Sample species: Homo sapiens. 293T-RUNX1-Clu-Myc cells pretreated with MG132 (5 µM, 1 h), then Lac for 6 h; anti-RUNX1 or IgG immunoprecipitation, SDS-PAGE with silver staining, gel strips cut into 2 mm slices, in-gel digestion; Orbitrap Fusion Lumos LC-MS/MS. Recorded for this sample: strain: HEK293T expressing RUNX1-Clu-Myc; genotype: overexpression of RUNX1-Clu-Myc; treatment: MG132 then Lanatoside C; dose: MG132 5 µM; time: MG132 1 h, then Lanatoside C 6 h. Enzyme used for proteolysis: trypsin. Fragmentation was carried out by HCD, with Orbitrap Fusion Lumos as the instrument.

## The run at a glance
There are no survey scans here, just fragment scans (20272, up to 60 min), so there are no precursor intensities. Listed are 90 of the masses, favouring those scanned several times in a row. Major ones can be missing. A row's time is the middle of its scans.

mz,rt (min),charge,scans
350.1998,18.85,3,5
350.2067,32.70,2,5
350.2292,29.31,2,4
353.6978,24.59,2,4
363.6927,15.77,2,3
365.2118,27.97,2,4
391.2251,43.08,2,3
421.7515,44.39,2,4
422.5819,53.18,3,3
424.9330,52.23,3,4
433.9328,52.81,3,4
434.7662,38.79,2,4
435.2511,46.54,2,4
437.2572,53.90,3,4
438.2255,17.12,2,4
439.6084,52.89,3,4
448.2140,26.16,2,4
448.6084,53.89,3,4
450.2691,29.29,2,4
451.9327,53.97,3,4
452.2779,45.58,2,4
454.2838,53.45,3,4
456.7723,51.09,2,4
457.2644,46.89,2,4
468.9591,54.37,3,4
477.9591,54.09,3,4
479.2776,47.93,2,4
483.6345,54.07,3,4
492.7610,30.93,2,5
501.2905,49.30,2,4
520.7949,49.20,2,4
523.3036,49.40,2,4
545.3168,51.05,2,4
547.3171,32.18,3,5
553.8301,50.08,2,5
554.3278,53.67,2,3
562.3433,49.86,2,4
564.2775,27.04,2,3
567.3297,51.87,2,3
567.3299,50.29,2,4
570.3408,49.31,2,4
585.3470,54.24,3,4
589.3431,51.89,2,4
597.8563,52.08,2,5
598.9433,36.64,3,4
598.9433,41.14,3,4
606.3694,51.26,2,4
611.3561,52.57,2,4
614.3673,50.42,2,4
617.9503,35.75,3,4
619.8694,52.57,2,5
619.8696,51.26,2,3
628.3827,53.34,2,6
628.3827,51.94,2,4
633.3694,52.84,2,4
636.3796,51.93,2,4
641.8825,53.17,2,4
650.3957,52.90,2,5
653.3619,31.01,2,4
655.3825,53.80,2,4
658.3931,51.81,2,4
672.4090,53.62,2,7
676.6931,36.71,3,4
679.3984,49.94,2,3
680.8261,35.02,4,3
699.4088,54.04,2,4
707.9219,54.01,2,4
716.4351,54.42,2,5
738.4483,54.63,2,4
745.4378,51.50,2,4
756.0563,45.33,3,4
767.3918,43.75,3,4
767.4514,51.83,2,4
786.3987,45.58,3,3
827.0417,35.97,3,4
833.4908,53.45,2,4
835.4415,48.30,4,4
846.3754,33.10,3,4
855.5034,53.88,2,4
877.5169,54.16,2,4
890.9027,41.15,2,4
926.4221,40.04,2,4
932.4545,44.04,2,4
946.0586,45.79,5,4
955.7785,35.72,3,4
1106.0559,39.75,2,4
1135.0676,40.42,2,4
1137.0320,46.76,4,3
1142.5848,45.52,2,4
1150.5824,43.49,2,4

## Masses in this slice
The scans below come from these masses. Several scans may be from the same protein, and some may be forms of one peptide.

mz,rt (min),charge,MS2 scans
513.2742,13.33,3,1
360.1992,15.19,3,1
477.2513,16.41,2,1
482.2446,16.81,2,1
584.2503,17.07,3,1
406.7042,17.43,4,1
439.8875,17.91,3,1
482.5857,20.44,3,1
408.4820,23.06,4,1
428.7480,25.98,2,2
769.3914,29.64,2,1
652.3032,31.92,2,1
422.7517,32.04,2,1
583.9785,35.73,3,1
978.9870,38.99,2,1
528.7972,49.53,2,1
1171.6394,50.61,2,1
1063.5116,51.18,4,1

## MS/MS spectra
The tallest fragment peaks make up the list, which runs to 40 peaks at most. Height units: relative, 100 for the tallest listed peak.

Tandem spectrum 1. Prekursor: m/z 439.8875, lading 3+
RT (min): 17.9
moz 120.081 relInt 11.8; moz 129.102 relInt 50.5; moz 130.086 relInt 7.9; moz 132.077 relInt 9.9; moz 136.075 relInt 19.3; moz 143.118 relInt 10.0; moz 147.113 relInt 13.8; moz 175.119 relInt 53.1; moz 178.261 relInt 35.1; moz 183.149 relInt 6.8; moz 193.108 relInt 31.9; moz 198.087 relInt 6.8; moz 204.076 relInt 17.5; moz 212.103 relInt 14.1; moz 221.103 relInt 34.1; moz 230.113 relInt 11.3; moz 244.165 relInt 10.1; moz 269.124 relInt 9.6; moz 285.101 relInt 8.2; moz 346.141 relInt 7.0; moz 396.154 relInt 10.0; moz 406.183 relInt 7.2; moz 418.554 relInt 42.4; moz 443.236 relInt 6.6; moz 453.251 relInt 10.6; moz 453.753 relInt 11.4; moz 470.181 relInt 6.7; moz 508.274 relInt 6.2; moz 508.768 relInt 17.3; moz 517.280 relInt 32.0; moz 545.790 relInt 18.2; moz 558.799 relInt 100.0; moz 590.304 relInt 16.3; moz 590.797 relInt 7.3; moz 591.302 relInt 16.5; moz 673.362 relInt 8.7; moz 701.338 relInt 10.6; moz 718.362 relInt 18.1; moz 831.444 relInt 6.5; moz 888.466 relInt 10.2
Identified fragments:
175.119	y1 +R
453.251	y7++
517.280	y8++ +Q
590.797	y9++ +M[Oxidation]
285.101	b2 +HM[Oxidation]
470.181	b4 +QG
443.236	y3-NH3
590.304	y4-NH3
718.362	y5-NH3
831.444	y6-NH3
888.466	y7-NH3
508.274	y8-H2O++
508.768	y8-NH3++
558.799	y9-CH4SO++
221.103	b2-CH4SO
406.183	b4-CH4SO
418.554	p-CH4SO+++
120.081	F immonium
453.753	y7++ M+1
Assignment: HM[Oxidation]QGIQFRER
How sure: 99%

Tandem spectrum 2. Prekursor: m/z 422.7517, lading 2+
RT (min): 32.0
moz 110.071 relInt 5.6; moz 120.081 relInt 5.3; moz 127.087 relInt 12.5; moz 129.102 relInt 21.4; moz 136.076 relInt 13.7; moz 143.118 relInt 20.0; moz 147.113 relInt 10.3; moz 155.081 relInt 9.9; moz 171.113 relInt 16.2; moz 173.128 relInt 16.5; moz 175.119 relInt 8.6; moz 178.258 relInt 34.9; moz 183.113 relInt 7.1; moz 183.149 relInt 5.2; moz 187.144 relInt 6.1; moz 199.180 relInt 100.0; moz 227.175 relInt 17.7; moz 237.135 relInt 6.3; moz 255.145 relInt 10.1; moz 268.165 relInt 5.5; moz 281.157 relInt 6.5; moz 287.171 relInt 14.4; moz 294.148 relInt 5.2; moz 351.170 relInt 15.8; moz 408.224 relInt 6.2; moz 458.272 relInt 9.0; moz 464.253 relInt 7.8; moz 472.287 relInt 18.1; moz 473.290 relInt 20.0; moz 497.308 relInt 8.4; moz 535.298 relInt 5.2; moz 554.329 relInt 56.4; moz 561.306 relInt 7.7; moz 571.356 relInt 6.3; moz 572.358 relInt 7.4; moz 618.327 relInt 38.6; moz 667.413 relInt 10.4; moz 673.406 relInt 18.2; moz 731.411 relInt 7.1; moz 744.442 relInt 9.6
Identified fragments:
147.113	y1 +K
294.148	y2 +M[Oxidation]
351.170	y3 +G
464.253	y4 +L
561.306	y5 +P
281.157	y5++
618.327	y6 +G
731.411	y7 +L
227.175	b2 +LL
129.102	y1-H2O
287.171	y3-CH4SO
497.308	y5-CH4SO
554.329	y6-CH4SO
667.413	y7-CH4SO
199.180	a2
268.165	LGP internal
Assignment: LLGPLGM[Oxidation]K
How sure: 99%

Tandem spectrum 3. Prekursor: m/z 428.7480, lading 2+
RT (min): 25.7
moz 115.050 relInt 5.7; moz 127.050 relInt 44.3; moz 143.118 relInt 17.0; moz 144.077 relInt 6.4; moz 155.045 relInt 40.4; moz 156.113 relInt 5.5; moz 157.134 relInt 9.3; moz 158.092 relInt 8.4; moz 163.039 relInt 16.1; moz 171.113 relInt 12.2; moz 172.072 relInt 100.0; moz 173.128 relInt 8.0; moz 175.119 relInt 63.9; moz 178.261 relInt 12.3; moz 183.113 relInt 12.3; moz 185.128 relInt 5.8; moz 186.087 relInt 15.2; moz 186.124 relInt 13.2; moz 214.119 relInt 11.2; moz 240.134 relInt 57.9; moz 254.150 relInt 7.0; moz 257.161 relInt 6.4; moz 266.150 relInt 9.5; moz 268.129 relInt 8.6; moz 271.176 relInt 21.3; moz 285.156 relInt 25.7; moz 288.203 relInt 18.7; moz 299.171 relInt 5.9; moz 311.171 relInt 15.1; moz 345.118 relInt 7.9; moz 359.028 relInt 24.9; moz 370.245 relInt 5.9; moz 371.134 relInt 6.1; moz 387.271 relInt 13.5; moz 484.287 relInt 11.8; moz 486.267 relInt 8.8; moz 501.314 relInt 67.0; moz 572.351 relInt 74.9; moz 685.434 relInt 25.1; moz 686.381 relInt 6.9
Identified fragments:
572.351	y5
685.434	y6 +L
172.072	b2 +NG
285.156	b3 +L
155.045	b2-NH3
268.129	b3-NH3
144.077	a2
257.161	a3
Assignment: NGLIPQSK
How sure: 30%
Other possibilities: GLLSDPVR (confidence 5%); other (confidence 65%)
The evidence is split between these peptides.

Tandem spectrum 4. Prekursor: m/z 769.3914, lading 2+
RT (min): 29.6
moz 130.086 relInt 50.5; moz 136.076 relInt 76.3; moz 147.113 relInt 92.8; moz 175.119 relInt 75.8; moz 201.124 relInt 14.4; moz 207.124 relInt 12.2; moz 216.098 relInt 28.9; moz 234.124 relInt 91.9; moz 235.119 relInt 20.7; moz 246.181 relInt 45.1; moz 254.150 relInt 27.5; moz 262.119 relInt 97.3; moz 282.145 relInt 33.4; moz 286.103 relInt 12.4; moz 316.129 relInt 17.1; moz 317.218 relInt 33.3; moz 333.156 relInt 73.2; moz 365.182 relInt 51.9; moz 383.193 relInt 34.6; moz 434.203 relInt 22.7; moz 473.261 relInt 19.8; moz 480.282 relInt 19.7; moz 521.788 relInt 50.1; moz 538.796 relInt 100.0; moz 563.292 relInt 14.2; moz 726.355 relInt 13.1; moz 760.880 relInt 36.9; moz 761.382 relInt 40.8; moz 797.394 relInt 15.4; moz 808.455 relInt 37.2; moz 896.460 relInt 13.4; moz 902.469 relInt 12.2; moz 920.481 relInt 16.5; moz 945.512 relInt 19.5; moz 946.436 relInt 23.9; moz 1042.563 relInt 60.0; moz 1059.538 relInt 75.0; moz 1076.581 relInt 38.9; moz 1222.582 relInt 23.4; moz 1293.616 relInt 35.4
Identified fragments:
175.119	y1 +R
1076.581	y9
538.796	y9++
262.119	b2 +NF
333.156	b3 +A
316.129	b3-NH3
234.124	a2
760.880	p-NH3++
136.076	Y immonium
761.382	p-NH3++ M+1
Assignment: NFAEPGSEVYLRR
How sure: 90%

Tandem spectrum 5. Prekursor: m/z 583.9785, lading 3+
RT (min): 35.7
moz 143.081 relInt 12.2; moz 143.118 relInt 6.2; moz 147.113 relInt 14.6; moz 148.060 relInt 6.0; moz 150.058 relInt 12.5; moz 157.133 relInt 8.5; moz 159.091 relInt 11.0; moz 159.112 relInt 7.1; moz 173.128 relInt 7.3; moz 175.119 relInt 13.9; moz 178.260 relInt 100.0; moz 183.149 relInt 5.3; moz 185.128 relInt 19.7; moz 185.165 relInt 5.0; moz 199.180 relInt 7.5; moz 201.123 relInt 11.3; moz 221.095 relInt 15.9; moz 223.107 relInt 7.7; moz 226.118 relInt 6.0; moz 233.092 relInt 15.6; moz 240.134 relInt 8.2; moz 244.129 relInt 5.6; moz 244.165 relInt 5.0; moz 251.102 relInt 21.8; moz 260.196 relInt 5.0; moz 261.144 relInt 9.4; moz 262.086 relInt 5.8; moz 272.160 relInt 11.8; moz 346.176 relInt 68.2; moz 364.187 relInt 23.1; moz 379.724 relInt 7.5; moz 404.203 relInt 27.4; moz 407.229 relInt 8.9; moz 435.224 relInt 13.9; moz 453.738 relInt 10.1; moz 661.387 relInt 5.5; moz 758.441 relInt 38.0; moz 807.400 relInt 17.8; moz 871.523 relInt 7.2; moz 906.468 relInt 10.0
Identified fragments:
147.113	y1 +K
260.196	y2 +L
244.165	y4++ +NL
661.387	y6 +SS
758.441	y7 +P
379.724	y7++
871.523	y8 +L
143.081	b2 +AA
244.129	b3 +T
226.118	b3-H2O
Assignment: AATC[Carbamidomethyl]FAEKLPSSNLLK
How sure: 99%

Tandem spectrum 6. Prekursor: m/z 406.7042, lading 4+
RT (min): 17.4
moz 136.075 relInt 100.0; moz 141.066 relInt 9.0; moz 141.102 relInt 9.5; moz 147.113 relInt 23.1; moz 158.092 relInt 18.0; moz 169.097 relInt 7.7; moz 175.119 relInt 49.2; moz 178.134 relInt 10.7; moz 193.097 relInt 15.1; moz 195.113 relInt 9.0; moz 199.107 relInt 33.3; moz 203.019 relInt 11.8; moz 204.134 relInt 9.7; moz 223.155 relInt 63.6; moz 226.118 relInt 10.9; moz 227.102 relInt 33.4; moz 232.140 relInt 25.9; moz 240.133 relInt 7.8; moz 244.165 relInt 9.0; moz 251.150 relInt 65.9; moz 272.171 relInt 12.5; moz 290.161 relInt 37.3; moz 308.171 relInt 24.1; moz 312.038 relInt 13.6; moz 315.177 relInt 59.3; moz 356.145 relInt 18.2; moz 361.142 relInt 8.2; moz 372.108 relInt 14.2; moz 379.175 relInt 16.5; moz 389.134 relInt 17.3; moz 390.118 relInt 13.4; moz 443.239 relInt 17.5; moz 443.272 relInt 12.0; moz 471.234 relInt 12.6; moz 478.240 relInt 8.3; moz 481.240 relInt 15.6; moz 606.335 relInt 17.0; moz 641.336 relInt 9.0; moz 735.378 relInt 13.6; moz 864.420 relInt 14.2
Identified fragments:
175.119	y1 +R
232.140	y2 +G
379.175	y3 +M[Oxidation]
251.150	b2 +HL
308.171	b3 +G
471.234	b4 +Y
158.092	y1-NH3
315.177	y3-CH4SO
443.272	y4-CH4SO
606.335	y5-CH4SO
735.378	y6-CH4SO
864.420	y7-CH4SO
290.161	b3-H2O
223.155	a2
443.239	a4
199.107	PE-CO internal
227.102	PE internal
356.145	PEE internal
136.075	Y immonium
Assignment: HLGYKPEEYKM[Oxidation]GR
How sure: 99%

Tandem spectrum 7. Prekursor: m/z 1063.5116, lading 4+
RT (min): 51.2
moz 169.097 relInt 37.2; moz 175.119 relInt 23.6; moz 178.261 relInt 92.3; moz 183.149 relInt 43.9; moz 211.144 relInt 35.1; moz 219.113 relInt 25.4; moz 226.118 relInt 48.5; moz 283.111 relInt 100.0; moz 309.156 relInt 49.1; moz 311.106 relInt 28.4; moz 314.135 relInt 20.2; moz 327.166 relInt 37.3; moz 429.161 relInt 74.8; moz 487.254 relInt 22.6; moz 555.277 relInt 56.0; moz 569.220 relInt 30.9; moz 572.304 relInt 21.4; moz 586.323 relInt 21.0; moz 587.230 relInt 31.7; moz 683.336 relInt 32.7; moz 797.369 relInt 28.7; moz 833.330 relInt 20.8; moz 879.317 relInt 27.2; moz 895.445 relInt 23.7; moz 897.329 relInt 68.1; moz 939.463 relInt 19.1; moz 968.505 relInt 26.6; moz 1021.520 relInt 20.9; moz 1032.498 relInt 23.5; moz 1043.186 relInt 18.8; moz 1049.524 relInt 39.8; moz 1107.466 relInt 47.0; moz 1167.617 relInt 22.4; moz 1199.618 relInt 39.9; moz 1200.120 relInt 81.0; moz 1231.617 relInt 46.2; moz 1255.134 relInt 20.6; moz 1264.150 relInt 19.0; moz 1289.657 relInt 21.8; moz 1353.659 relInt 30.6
Identified fragments:
175.119	y1 +R
1231.617	y20++
311.106	b2 +M[Oxidation]Y
897.329	b8
1107.466	b10 +PL
833.330	b8-CH4SO
879.317	b8-H2O
283.111	a2
226.118	PAG internal
314.135	PTD internal
327.166	PAGT internal
429.161	PTDD internal
487.254	PLFE internal
555.277	PAGTLD internal
586.323	PLFEV internal
587.230	PTDDSA internal
Assignment: M[Oxidation]YPTDDSAPLPAGTLDQPLFEVIQEAMQKHM[Dioxidation]QGIQFR
How sure: 20%
Other possibilities: M[Oxidation]YPTDDSAPLPAGTLDQPLFEVIQEAM[Dioxidation]QKHMQGIQFR (confidence 15%); other (confidence 65%)
Same sequence; the site is what is uncertain.

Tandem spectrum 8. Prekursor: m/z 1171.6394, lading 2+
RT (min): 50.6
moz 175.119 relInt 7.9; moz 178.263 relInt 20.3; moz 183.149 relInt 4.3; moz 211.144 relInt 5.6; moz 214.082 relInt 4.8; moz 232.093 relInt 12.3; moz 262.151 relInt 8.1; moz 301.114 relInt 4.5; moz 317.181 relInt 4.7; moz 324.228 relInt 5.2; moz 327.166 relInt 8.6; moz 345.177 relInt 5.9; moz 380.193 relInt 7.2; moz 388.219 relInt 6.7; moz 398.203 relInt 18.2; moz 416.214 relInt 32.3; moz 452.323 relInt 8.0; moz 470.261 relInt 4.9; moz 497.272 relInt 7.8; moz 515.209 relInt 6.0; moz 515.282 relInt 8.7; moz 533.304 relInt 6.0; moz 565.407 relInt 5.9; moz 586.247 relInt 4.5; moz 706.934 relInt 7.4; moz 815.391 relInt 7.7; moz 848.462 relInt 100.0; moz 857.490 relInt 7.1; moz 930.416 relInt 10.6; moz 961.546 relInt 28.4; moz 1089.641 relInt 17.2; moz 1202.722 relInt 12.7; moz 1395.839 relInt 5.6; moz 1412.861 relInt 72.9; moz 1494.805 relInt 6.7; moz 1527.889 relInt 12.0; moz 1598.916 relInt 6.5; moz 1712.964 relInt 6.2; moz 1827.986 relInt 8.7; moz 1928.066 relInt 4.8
Identified fragments:
175.119	y1 +R
262.151	y2 +S
533.304	y5 +SLA
848.462	y8 +PFA
961.546	y9 +I
1089.641	y10 +K
1202.722	y11 +L
1412.861	y13 +PI
706.934	y13++
1527.889	y14 +D
1598.916	y15 +A
1712.964	y16 +N
1827.986	y17 +D
232.093	b3 +SGS
345.177	b4 +L
416.214	b5 +A
515.282	b6 +V
815.391	b9 +DNA
930.416	b10 +D
1494.805	b15
1395.839	y13-NH3
214.082	b3-H2O
327.166	b4-H2O
398.203	b5-H2O
497.272	b6-H2O
317.181	a4
388.219	a5
183.149	PI-CO internal
211.144	PI internal
301.114	DNA internal
324.228	PIL internal
452.323	PILK internal
565.407	PILKI internal
Assignment: SGSLAVDNADPILKIPFASLASR
How sure: 99%

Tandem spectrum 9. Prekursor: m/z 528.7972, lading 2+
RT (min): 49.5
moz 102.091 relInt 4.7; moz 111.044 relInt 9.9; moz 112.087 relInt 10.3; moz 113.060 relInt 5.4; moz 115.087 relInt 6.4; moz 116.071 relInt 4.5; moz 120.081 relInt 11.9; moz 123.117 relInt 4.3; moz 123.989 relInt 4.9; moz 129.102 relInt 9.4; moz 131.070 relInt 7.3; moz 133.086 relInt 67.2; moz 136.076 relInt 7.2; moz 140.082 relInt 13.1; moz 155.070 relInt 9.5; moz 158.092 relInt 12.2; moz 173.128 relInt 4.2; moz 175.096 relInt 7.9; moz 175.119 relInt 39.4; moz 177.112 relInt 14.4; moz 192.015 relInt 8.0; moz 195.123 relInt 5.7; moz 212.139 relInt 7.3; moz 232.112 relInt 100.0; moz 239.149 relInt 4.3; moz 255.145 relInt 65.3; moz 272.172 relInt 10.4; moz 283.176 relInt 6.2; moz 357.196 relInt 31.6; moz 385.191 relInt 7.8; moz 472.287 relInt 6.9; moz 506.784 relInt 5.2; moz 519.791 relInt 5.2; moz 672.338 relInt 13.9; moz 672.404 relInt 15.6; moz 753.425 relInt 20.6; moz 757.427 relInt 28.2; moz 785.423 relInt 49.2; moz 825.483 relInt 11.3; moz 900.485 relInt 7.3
Identified fragments:
175.119	y1 +R
272.172	y2 +P
672.338	b6
785.423	b7 +I
158.092	y1-NH3
255.145	y2-NH3
757.427	a7
519.791	p-H2O++
112.087	R-NH3 immonium
Assignment: DLAPM[Oxidation]KIPR
How sure: 95%

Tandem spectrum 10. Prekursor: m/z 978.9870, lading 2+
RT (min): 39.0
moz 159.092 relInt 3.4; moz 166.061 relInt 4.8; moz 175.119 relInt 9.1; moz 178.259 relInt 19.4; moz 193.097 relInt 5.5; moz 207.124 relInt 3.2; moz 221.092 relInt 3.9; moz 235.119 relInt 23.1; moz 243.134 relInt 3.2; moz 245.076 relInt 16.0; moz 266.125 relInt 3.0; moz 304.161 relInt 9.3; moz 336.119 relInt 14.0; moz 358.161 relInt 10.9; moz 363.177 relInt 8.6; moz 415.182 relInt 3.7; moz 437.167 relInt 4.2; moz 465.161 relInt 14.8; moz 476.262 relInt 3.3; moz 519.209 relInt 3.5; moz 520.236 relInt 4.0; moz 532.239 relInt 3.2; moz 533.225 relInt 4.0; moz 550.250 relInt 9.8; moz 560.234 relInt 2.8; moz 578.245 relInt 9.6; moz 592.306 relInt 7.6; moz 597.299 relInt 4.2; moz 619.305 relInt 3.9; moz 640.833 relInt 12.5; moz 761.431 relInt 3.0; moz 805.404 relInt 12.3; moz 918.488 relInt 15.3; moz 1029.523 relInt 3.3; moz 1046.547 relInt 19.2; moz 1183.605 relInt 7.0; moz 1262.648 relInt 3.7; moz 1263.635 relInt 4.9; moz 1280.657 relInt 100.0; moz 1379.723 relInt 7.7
Identified fragments:
175.119	y1 +R
304.161	y2 +E
520.236	y4 +SE
619.305	y5 +V
805.404	y7 +SV
918.488	y8 +I
1046.547	y9 +Q
1183.605	y10 +H
592.306	y10++
1280.657	y11 +P
640.833	y11++
1379.723	y12 +V
221.092	b2 +GY
336.119	b3 +D
465.161	b4 +E
578.245	b5 +L
1029.523	y9-NH3
1262.648	y11-H2O
1263.635	y11-NH3
560.234	b5-H2O
193.097	a2
437.167	a4
550.250	a5
207.124	PH-CO internal
235.119	PH internal
243.134	EL internal
245.076	DE internal
266.125	HQ internal
358.161	DEL internal
363.177	PHQ internal
476.262	PHQI internal
Assignment: GYDELVPHQISVVSEER
How sure: 99%

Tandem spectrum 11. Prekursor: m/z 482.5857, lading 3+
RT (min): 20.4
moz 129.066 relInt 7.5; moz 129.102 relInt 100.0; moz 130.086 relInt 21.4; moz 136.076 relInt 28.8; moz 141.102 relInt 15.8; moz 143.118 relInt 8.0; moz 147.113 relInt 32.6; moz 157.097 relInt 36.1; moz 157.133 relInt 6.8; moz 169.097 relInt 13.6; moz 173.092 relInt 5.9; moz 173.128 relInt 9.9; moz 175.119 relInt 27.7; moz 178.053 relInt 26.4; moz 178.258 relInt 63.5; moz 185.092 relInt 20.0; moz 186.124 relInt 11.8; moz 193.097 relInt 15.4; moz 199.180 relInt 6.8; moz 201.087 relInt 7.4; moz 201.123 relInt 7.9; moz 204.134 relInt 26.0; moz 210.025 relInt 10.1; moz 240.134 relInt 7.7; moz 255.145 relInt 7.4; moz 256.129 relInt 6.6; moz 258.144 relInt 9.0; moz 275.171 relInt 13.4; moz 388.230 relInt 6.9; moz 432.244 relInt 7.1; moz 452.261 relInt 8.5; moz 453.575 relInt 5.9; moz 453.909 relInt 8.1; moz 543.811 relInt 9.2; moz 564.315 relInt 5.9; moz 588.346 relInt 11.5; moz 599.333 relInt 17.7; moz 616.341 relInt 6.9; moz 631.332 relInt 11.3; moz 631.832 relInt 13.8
Identified fragments:
147.113	y1 +K
204.134	y2 +G
275.171	y3 +A
631.332	y11++
453.575	y12+++ +P
185.092	b2 +SP
256.129	b3 +A
129.102	y1-H2O
130.086	y1-NH3
186.124	y2-H2O
258.144	y3-NH3
599.333	y11-CH4SO++
157.097	a2
453.909	y12+++ M+1
631.832	y11++ M+1
Assignment: SPAEIERM[Oxidation]QIAGK
How sure: 90%

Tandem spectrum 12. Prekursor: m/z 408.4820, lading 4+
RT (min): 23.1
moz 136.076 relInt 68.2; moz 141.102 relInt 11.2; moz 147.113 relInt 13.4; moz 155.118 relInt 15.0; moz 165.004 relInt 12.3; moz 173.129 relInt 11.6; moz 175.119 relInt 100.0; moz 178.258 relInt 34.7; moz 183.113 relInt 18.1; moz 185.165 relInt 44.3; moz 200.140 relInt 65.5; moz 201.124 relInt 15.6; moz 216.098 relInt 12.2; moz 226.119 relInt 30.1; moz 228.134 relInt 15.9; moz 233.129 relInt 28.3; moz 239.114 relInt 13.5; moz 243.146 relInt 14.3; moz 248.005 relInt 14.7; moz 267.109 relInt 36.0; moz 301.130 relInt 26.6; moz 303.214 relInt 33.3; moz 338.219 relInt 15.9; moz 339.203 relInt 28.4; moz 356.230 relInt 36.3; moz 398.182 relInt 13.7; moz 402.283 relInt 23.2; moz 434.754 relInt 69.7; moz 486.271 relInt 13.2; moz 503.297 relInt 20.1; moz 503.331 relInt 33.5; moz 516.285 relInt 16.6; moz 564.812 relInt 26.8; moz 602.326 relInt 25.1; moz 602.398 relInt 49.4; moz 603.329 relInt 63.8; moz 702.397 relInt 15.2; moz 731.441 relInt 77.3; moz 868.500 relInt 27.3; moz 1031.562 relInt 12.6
Identified fragments:
175.119	y1 +R
303.214	y2 +K
402.283	y3 +V
503.331	y4 +T
602.398	y5 +V
731.441	y6 +E
868.500	y7 +H
434.754	y7++
1031.562	y8 +Y
516.285	y8++
564.812	y9++ +P
243.146	b2 +KN
356.230	b3 +I
503.297	b4 +F
486.271	b12+++
226.119	b2-NH3
338.219	b3-H2O
339.203	b3-NH3
173.129	VT-CO internal
183.113	VT-H2O internal
200.140	NI-CO internal
201.124	VT internal
228.134	NI internal
239.114	HE-CO internal
267.109	HE internal
301.130	YH internal
398.182	PYH internal
136.076	Y immonium
Assignment: KNIFPYHEVTVKR
How sure: 99%

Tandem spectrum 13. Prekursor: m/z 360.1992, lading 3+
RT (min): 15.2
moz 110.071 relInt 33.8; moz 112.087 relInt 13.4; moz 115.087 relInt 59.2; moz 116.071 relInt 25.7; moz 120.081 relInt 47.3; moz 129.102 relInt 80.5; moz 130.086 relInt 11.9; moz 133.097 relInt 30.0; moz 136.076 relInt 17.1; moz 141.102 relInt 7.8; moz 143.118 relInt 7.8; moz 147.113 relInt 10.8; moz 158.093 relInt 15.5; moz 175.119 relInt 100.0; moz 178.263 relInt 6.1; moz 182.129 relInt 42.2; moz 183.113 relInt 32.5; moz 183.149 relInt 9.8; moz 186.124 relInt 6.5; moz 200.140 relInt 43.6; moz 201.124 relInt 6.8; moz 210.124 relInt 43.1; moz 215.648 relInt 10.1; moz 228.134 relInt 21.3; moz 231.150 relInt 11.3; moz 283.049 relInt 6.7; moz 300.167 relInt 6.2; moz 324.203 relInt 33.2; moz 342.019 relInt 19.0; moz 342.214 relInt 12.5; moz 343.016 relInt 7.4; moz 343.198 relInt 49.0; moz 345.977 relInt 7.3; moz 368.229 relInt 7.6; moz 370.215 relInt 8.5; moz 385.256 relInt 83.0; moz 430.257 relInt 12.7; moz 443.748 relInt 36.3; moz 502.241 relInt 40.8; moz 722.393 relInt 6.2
Identified fragments:
175.119	y1 +R
385.256	y3 +PI
158.093	y1-NH3
368.229	y3-NH3
112.087	R-NH3 immonium
120.081	F immonium
Assignment: KFM[Oxidation]RDPIR
How sure: 90%

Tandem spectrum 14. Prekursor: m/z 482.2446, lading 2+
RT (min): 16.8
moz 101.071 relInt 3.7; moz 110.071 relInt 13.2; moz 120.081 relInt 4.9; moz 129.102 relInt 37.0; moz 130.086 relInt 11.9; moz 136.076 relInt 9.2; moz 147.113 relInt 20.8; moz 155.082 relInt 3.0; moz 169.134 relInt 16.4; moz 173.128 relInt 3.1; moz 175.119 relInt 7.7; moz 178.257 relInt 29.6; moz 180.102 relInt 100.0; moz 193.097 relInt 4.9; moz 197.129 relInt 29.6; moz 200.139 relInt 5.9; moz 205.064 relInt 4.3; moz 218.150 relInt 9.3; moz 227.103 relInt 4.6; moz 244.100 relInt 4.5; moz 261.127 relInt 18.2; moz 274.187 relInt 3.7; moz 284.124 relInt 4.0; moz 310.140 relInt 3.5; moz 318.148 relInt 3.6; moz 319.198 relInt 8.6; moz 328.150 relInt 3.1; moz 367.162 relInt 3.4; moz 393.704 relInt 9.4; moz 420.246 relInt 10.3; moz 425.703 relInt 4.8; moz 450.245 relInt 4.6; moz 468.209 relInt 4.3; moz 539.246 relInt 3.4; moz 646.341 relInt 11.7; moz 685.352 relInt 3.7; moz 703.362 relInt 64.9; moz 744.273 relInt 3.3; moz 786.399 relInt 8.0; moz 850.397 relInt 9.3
Identified fragments:
147.113	y1 +K
218.150	y2 +A
319.198	y3 +T
420.246	y4 +T
646.341	y6 +PE
703.362	y7 +G
850.397	y8 +M[Oxidation]
425.703	y8++
261.127	b2 +LM[Oxidation]
318.148	b3 +G
129.102	y1-H2O
130.086	y1-NH3
200.139	y2-H2O
685.352	y7-H2O
786.399	y8-CH4SO
393.704	y8-CH4SO++
197.129	b2-CH4SO
450.245	p-CH4SO++
284.124	GPE internal
310.140	PET-H2O internal
328.150	PET internal
Assignment: LM[Oxidation]GPETTAK
How sure: 99%

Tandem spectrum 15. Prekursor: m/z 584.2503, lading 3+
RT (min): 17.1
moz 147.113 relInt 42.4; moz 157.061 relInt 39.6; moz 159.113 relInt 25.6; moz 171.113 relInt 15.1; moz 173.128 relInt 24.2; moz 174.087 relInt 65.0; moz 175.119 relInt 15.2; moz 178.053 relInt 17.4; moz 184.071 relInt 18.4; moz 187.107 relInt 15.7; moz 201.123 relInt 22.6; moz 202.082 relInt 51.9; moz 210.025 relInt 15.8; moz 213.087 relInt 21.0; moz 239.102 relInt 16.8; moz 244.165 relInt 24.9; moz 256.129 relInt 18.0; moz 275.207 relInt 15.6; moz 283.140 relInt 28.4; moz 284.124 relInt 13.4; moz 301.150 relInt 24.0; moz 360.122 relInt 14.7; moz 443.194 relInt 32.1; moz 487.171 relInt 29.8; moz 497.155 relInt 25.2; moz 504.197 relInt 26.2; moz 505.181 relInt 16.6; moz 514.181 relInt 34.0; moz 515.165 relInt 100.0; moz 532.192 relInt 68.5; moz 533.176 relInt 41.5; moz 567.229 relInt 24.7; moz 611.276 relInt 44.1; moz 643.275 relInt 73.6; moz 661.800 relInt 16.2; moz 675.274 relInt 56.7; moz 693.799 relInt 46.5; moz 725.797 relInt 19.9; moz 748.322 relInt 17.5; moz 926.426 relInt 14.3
Identified fragments:
147.113	y1 +K
275.207	y2 +K
675.274	y10++
725.797	y11++ +T
202.082	b2 +NS
301.150	b3 +V
643.275	y10-CH4SO++
693.799	y11-CH4SO++
184.071	b2-H2O
283.140	b3-H2O
284.124	b3-NH3
174.087	a2
Assignment: NSVTPDMM[Dioxidation]EEM[Oxidation]YKK
How sure: 15%
Other possibilities: NSVTPDM[Oxidation]M[Dioxidation]EEMYKK (confidence 15%); NSVTPDM[Dioxidation]MEEM[Oxidation]YKK (confidence 10%); other (confidence 60%)
Same sequence; the site is what is uncertain.

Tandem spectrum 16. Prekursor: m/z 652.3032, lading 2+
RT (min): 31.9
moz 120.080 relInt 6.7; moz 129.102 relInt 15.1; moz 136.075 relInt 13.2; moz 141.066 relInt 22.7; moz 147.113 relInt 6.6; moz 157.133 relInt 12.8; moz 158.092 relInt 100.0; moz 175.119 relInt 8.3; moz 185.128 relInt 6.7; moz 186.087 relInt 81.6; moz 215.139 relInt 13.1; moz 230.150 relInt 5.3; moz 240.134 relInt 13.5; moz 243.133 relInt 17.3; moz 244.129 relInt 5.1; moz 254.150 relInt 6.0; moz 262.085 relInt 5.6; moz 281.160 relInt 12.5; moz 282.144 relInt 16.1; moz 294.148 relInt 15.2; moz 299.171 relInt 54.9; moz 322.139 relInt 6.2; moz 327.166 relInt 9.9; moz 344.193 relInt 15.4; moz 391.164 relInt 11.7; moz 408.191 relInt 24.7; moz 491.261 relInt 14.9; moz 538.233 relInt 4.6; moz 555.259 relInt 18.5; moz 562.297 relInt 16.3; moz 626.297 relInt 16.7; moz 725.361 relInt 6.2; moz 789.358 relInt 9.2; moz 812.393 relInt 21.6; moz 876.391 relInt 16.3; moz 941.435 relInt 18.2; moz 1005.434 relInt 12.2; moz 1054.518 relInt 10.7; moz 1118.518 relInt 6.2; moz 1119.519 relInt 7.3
Identified fragments:
147.113	y1 +K
294.148	y2 +M[Oxidation]
408.191	y3 +N
555.259	y4 +F
626.297	y5 +A
789.358	y6 +Y
876.391	y7 +S
1005.434	y8 +E
1118.518	y9 +L
186.087	b2 +NA
299.171	b3 +L
129.102	y1-H2O
230.150	y2-CH4SO
344.193	y3-CH4SO
391.164	y3-NH3
491.261	y4-CH4SO
538.233	y4-NH3
562.297	y5-CH4SO
725.361	y6-CH4SO
812.393	y7-CH4SO
941.435	y8-CH4SO
1054.518	y9-CH4SO
281.160	b3-H2O
282.144	b3-NH3
158.092	a2
157.133	AL-CO internal
185.128	AL internal
215.139	LE-CO internal
243.133	LE internal
262.085	NM[Oxidation] internal
322.139	SYA internal
120.080	F immonium
136.075	Y immonium
1119.519	y9 M+1
Assignment: NALESYAFNM[Oxidation]K
How sure: 99%

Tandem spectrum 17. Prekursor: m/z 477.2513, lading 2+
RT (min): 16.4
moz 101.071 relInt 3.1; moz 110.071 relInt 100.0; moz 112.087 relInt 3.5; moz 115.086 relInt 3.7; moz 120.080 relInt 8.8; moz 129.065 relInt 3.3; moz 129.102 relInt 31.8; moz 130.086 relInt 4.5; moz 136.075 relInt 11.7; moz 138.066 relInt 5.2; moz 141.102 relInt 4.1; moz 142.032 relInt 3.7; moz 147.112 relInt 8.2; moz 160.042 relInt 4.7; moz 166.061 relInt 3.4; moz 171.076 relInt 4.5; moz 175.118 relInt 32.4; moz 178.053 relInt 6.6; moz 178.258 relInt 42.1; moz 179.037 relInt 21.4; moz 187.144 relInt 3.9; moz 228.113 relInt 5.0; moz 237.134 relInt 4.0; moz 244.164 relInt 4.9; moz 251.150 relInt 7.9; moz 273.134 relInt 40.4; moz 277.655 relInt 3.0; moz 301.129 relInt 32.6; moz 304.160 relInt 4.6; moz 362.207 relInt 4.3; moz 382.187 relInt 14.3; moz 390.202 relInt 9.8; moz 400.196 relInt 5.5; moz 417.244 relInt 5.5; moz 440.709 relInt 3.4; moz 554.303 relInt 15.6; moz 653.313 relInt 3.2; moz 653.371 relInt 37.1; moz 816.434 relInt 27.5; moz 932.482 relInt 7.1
Identified fragments:
175.118	y1 +R
304.160	y2 +E
417.244	y3 +L
554.303	y4 +H
277.655	y4++
653.371	y5 +V
816.434	y6 +Y
301.129	b2 +HY
400.196	b3 +V
382.187	b3-H2O
273.134	a2
237.134	VH internal
251.150	HL internal
110.071	H immonium
112.087	R-NH3 immonium
136.075	Y immonium
Assignment: HYVHLER
How sure: 99%

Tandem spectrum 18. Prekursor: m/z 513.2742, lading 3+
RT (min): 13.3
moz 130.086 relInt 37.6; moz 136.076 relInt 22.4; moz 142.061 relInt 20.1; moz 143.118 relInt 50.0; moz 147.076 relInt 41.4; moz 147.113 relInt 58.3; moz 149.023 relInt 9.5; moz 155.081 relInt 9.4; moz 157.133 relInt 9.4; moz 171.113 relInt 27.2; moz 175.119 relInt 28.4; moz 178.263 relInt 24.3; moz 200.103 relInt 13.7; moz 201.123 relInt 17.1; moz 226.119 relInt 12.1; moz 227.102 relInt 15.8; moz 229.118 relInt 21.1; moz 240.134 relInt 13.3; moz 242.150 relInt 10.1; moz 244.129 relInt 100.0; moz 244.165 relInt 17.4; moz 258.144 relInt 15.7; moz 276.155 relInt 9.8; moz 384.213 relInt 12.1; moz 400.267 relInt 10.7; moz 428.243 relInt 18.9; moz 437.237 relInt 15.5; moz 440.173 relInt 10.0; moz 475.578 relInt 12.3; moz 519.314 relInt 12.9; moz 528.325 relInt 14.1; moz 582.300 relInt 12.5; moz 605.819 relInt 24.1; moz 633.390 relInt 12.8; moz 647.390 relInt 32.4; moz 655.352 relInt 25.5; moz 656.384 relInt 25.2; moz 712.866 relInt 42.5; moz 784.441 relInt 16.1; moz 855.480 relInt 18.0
Identified fragments:
147.113	y1 +K
276.155	y2 +E
605.819	y11++
655.352	y12++ +V
437.237	y12+++
712.866	y13++ +D
475.578	y13+++
229.118	b2 +ID
130.086	y1-NH3
258.144	y2-H2O
201.123	a2
200.103	AGA internal
Assignment: IDVHRKENAGAAEK
How sure: 90%

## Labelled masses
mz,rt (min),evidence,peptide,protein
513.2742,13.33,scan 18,IDVHRKENAGAAEK,IGF2BP1 (or a close relative)
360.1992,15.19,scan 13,KFM[Oxidation]RDPIR,EIF4A1 (or a close relative)
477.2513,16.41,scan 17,HYVHLER,AGL
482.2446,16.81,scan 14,LM[Oxidation]GPETTAK,AGL
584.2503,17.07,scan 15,NSVTPDMM[Dioxidation]EEM[Oxidation]YKK (only a guess),"RPL5, if the peptide is right"
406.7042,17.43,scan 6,HLGYKPEEYKM[Oxidation]GR,MYO1C
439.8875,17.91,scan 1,HM[Oxidation]QGIQFRER,AGL
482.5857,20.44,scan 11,SPAEIERM[Oxidation]QIAGK,XPNPEP3
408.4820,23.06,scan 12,KNIFPYHEVTVKR,AGL
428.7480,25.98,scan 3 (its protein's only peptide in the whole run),NGLIPQSK (only a guess),"RREB1 (or a close relative), if the peptide is right (rests on one peptide)"
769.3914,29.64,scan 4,NFAEPGSEVYLRR,AGL
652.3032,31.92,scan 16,NALESYAFNM[Oxidation]K,HSPA1A (or a close relative)
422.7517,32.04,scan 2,LLGPLGM[Oxidation]K,AGL
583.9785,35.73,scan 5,AATC[Carbamidomethyl]FAEKLPSSNLLK,STBD1
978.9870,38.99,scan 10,GYDELVPHQISVVSEER,AGL
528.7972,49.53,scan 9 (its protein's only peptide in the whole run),DLAPM[Oxidation]KIPR,KLHL41 (rests on one peptide)
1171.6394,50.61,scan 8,SGSLAVDNADPILKIPFASLASR,AGL
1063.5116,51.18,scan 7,M[Oxidation]YPTDDSAPLPAGTLDQPLFEVIQEAMQKHM[Dioxidation]QGIQFR (only a guess),"AGL, if the peptide is right"

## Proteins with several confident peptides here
- Scans 1, 2, 4, 8, 10, 12, 14 and 17: 8 peptides of Glycogen debranching enzyme (AGL, P35573). These scans cover residues 470-482, 659-675, 876-898, 1211-1220, 1303-1315, 1408-1415, 1468-1476 and 1488-1494 of its 1532 residues. Scan 7 may belong here too.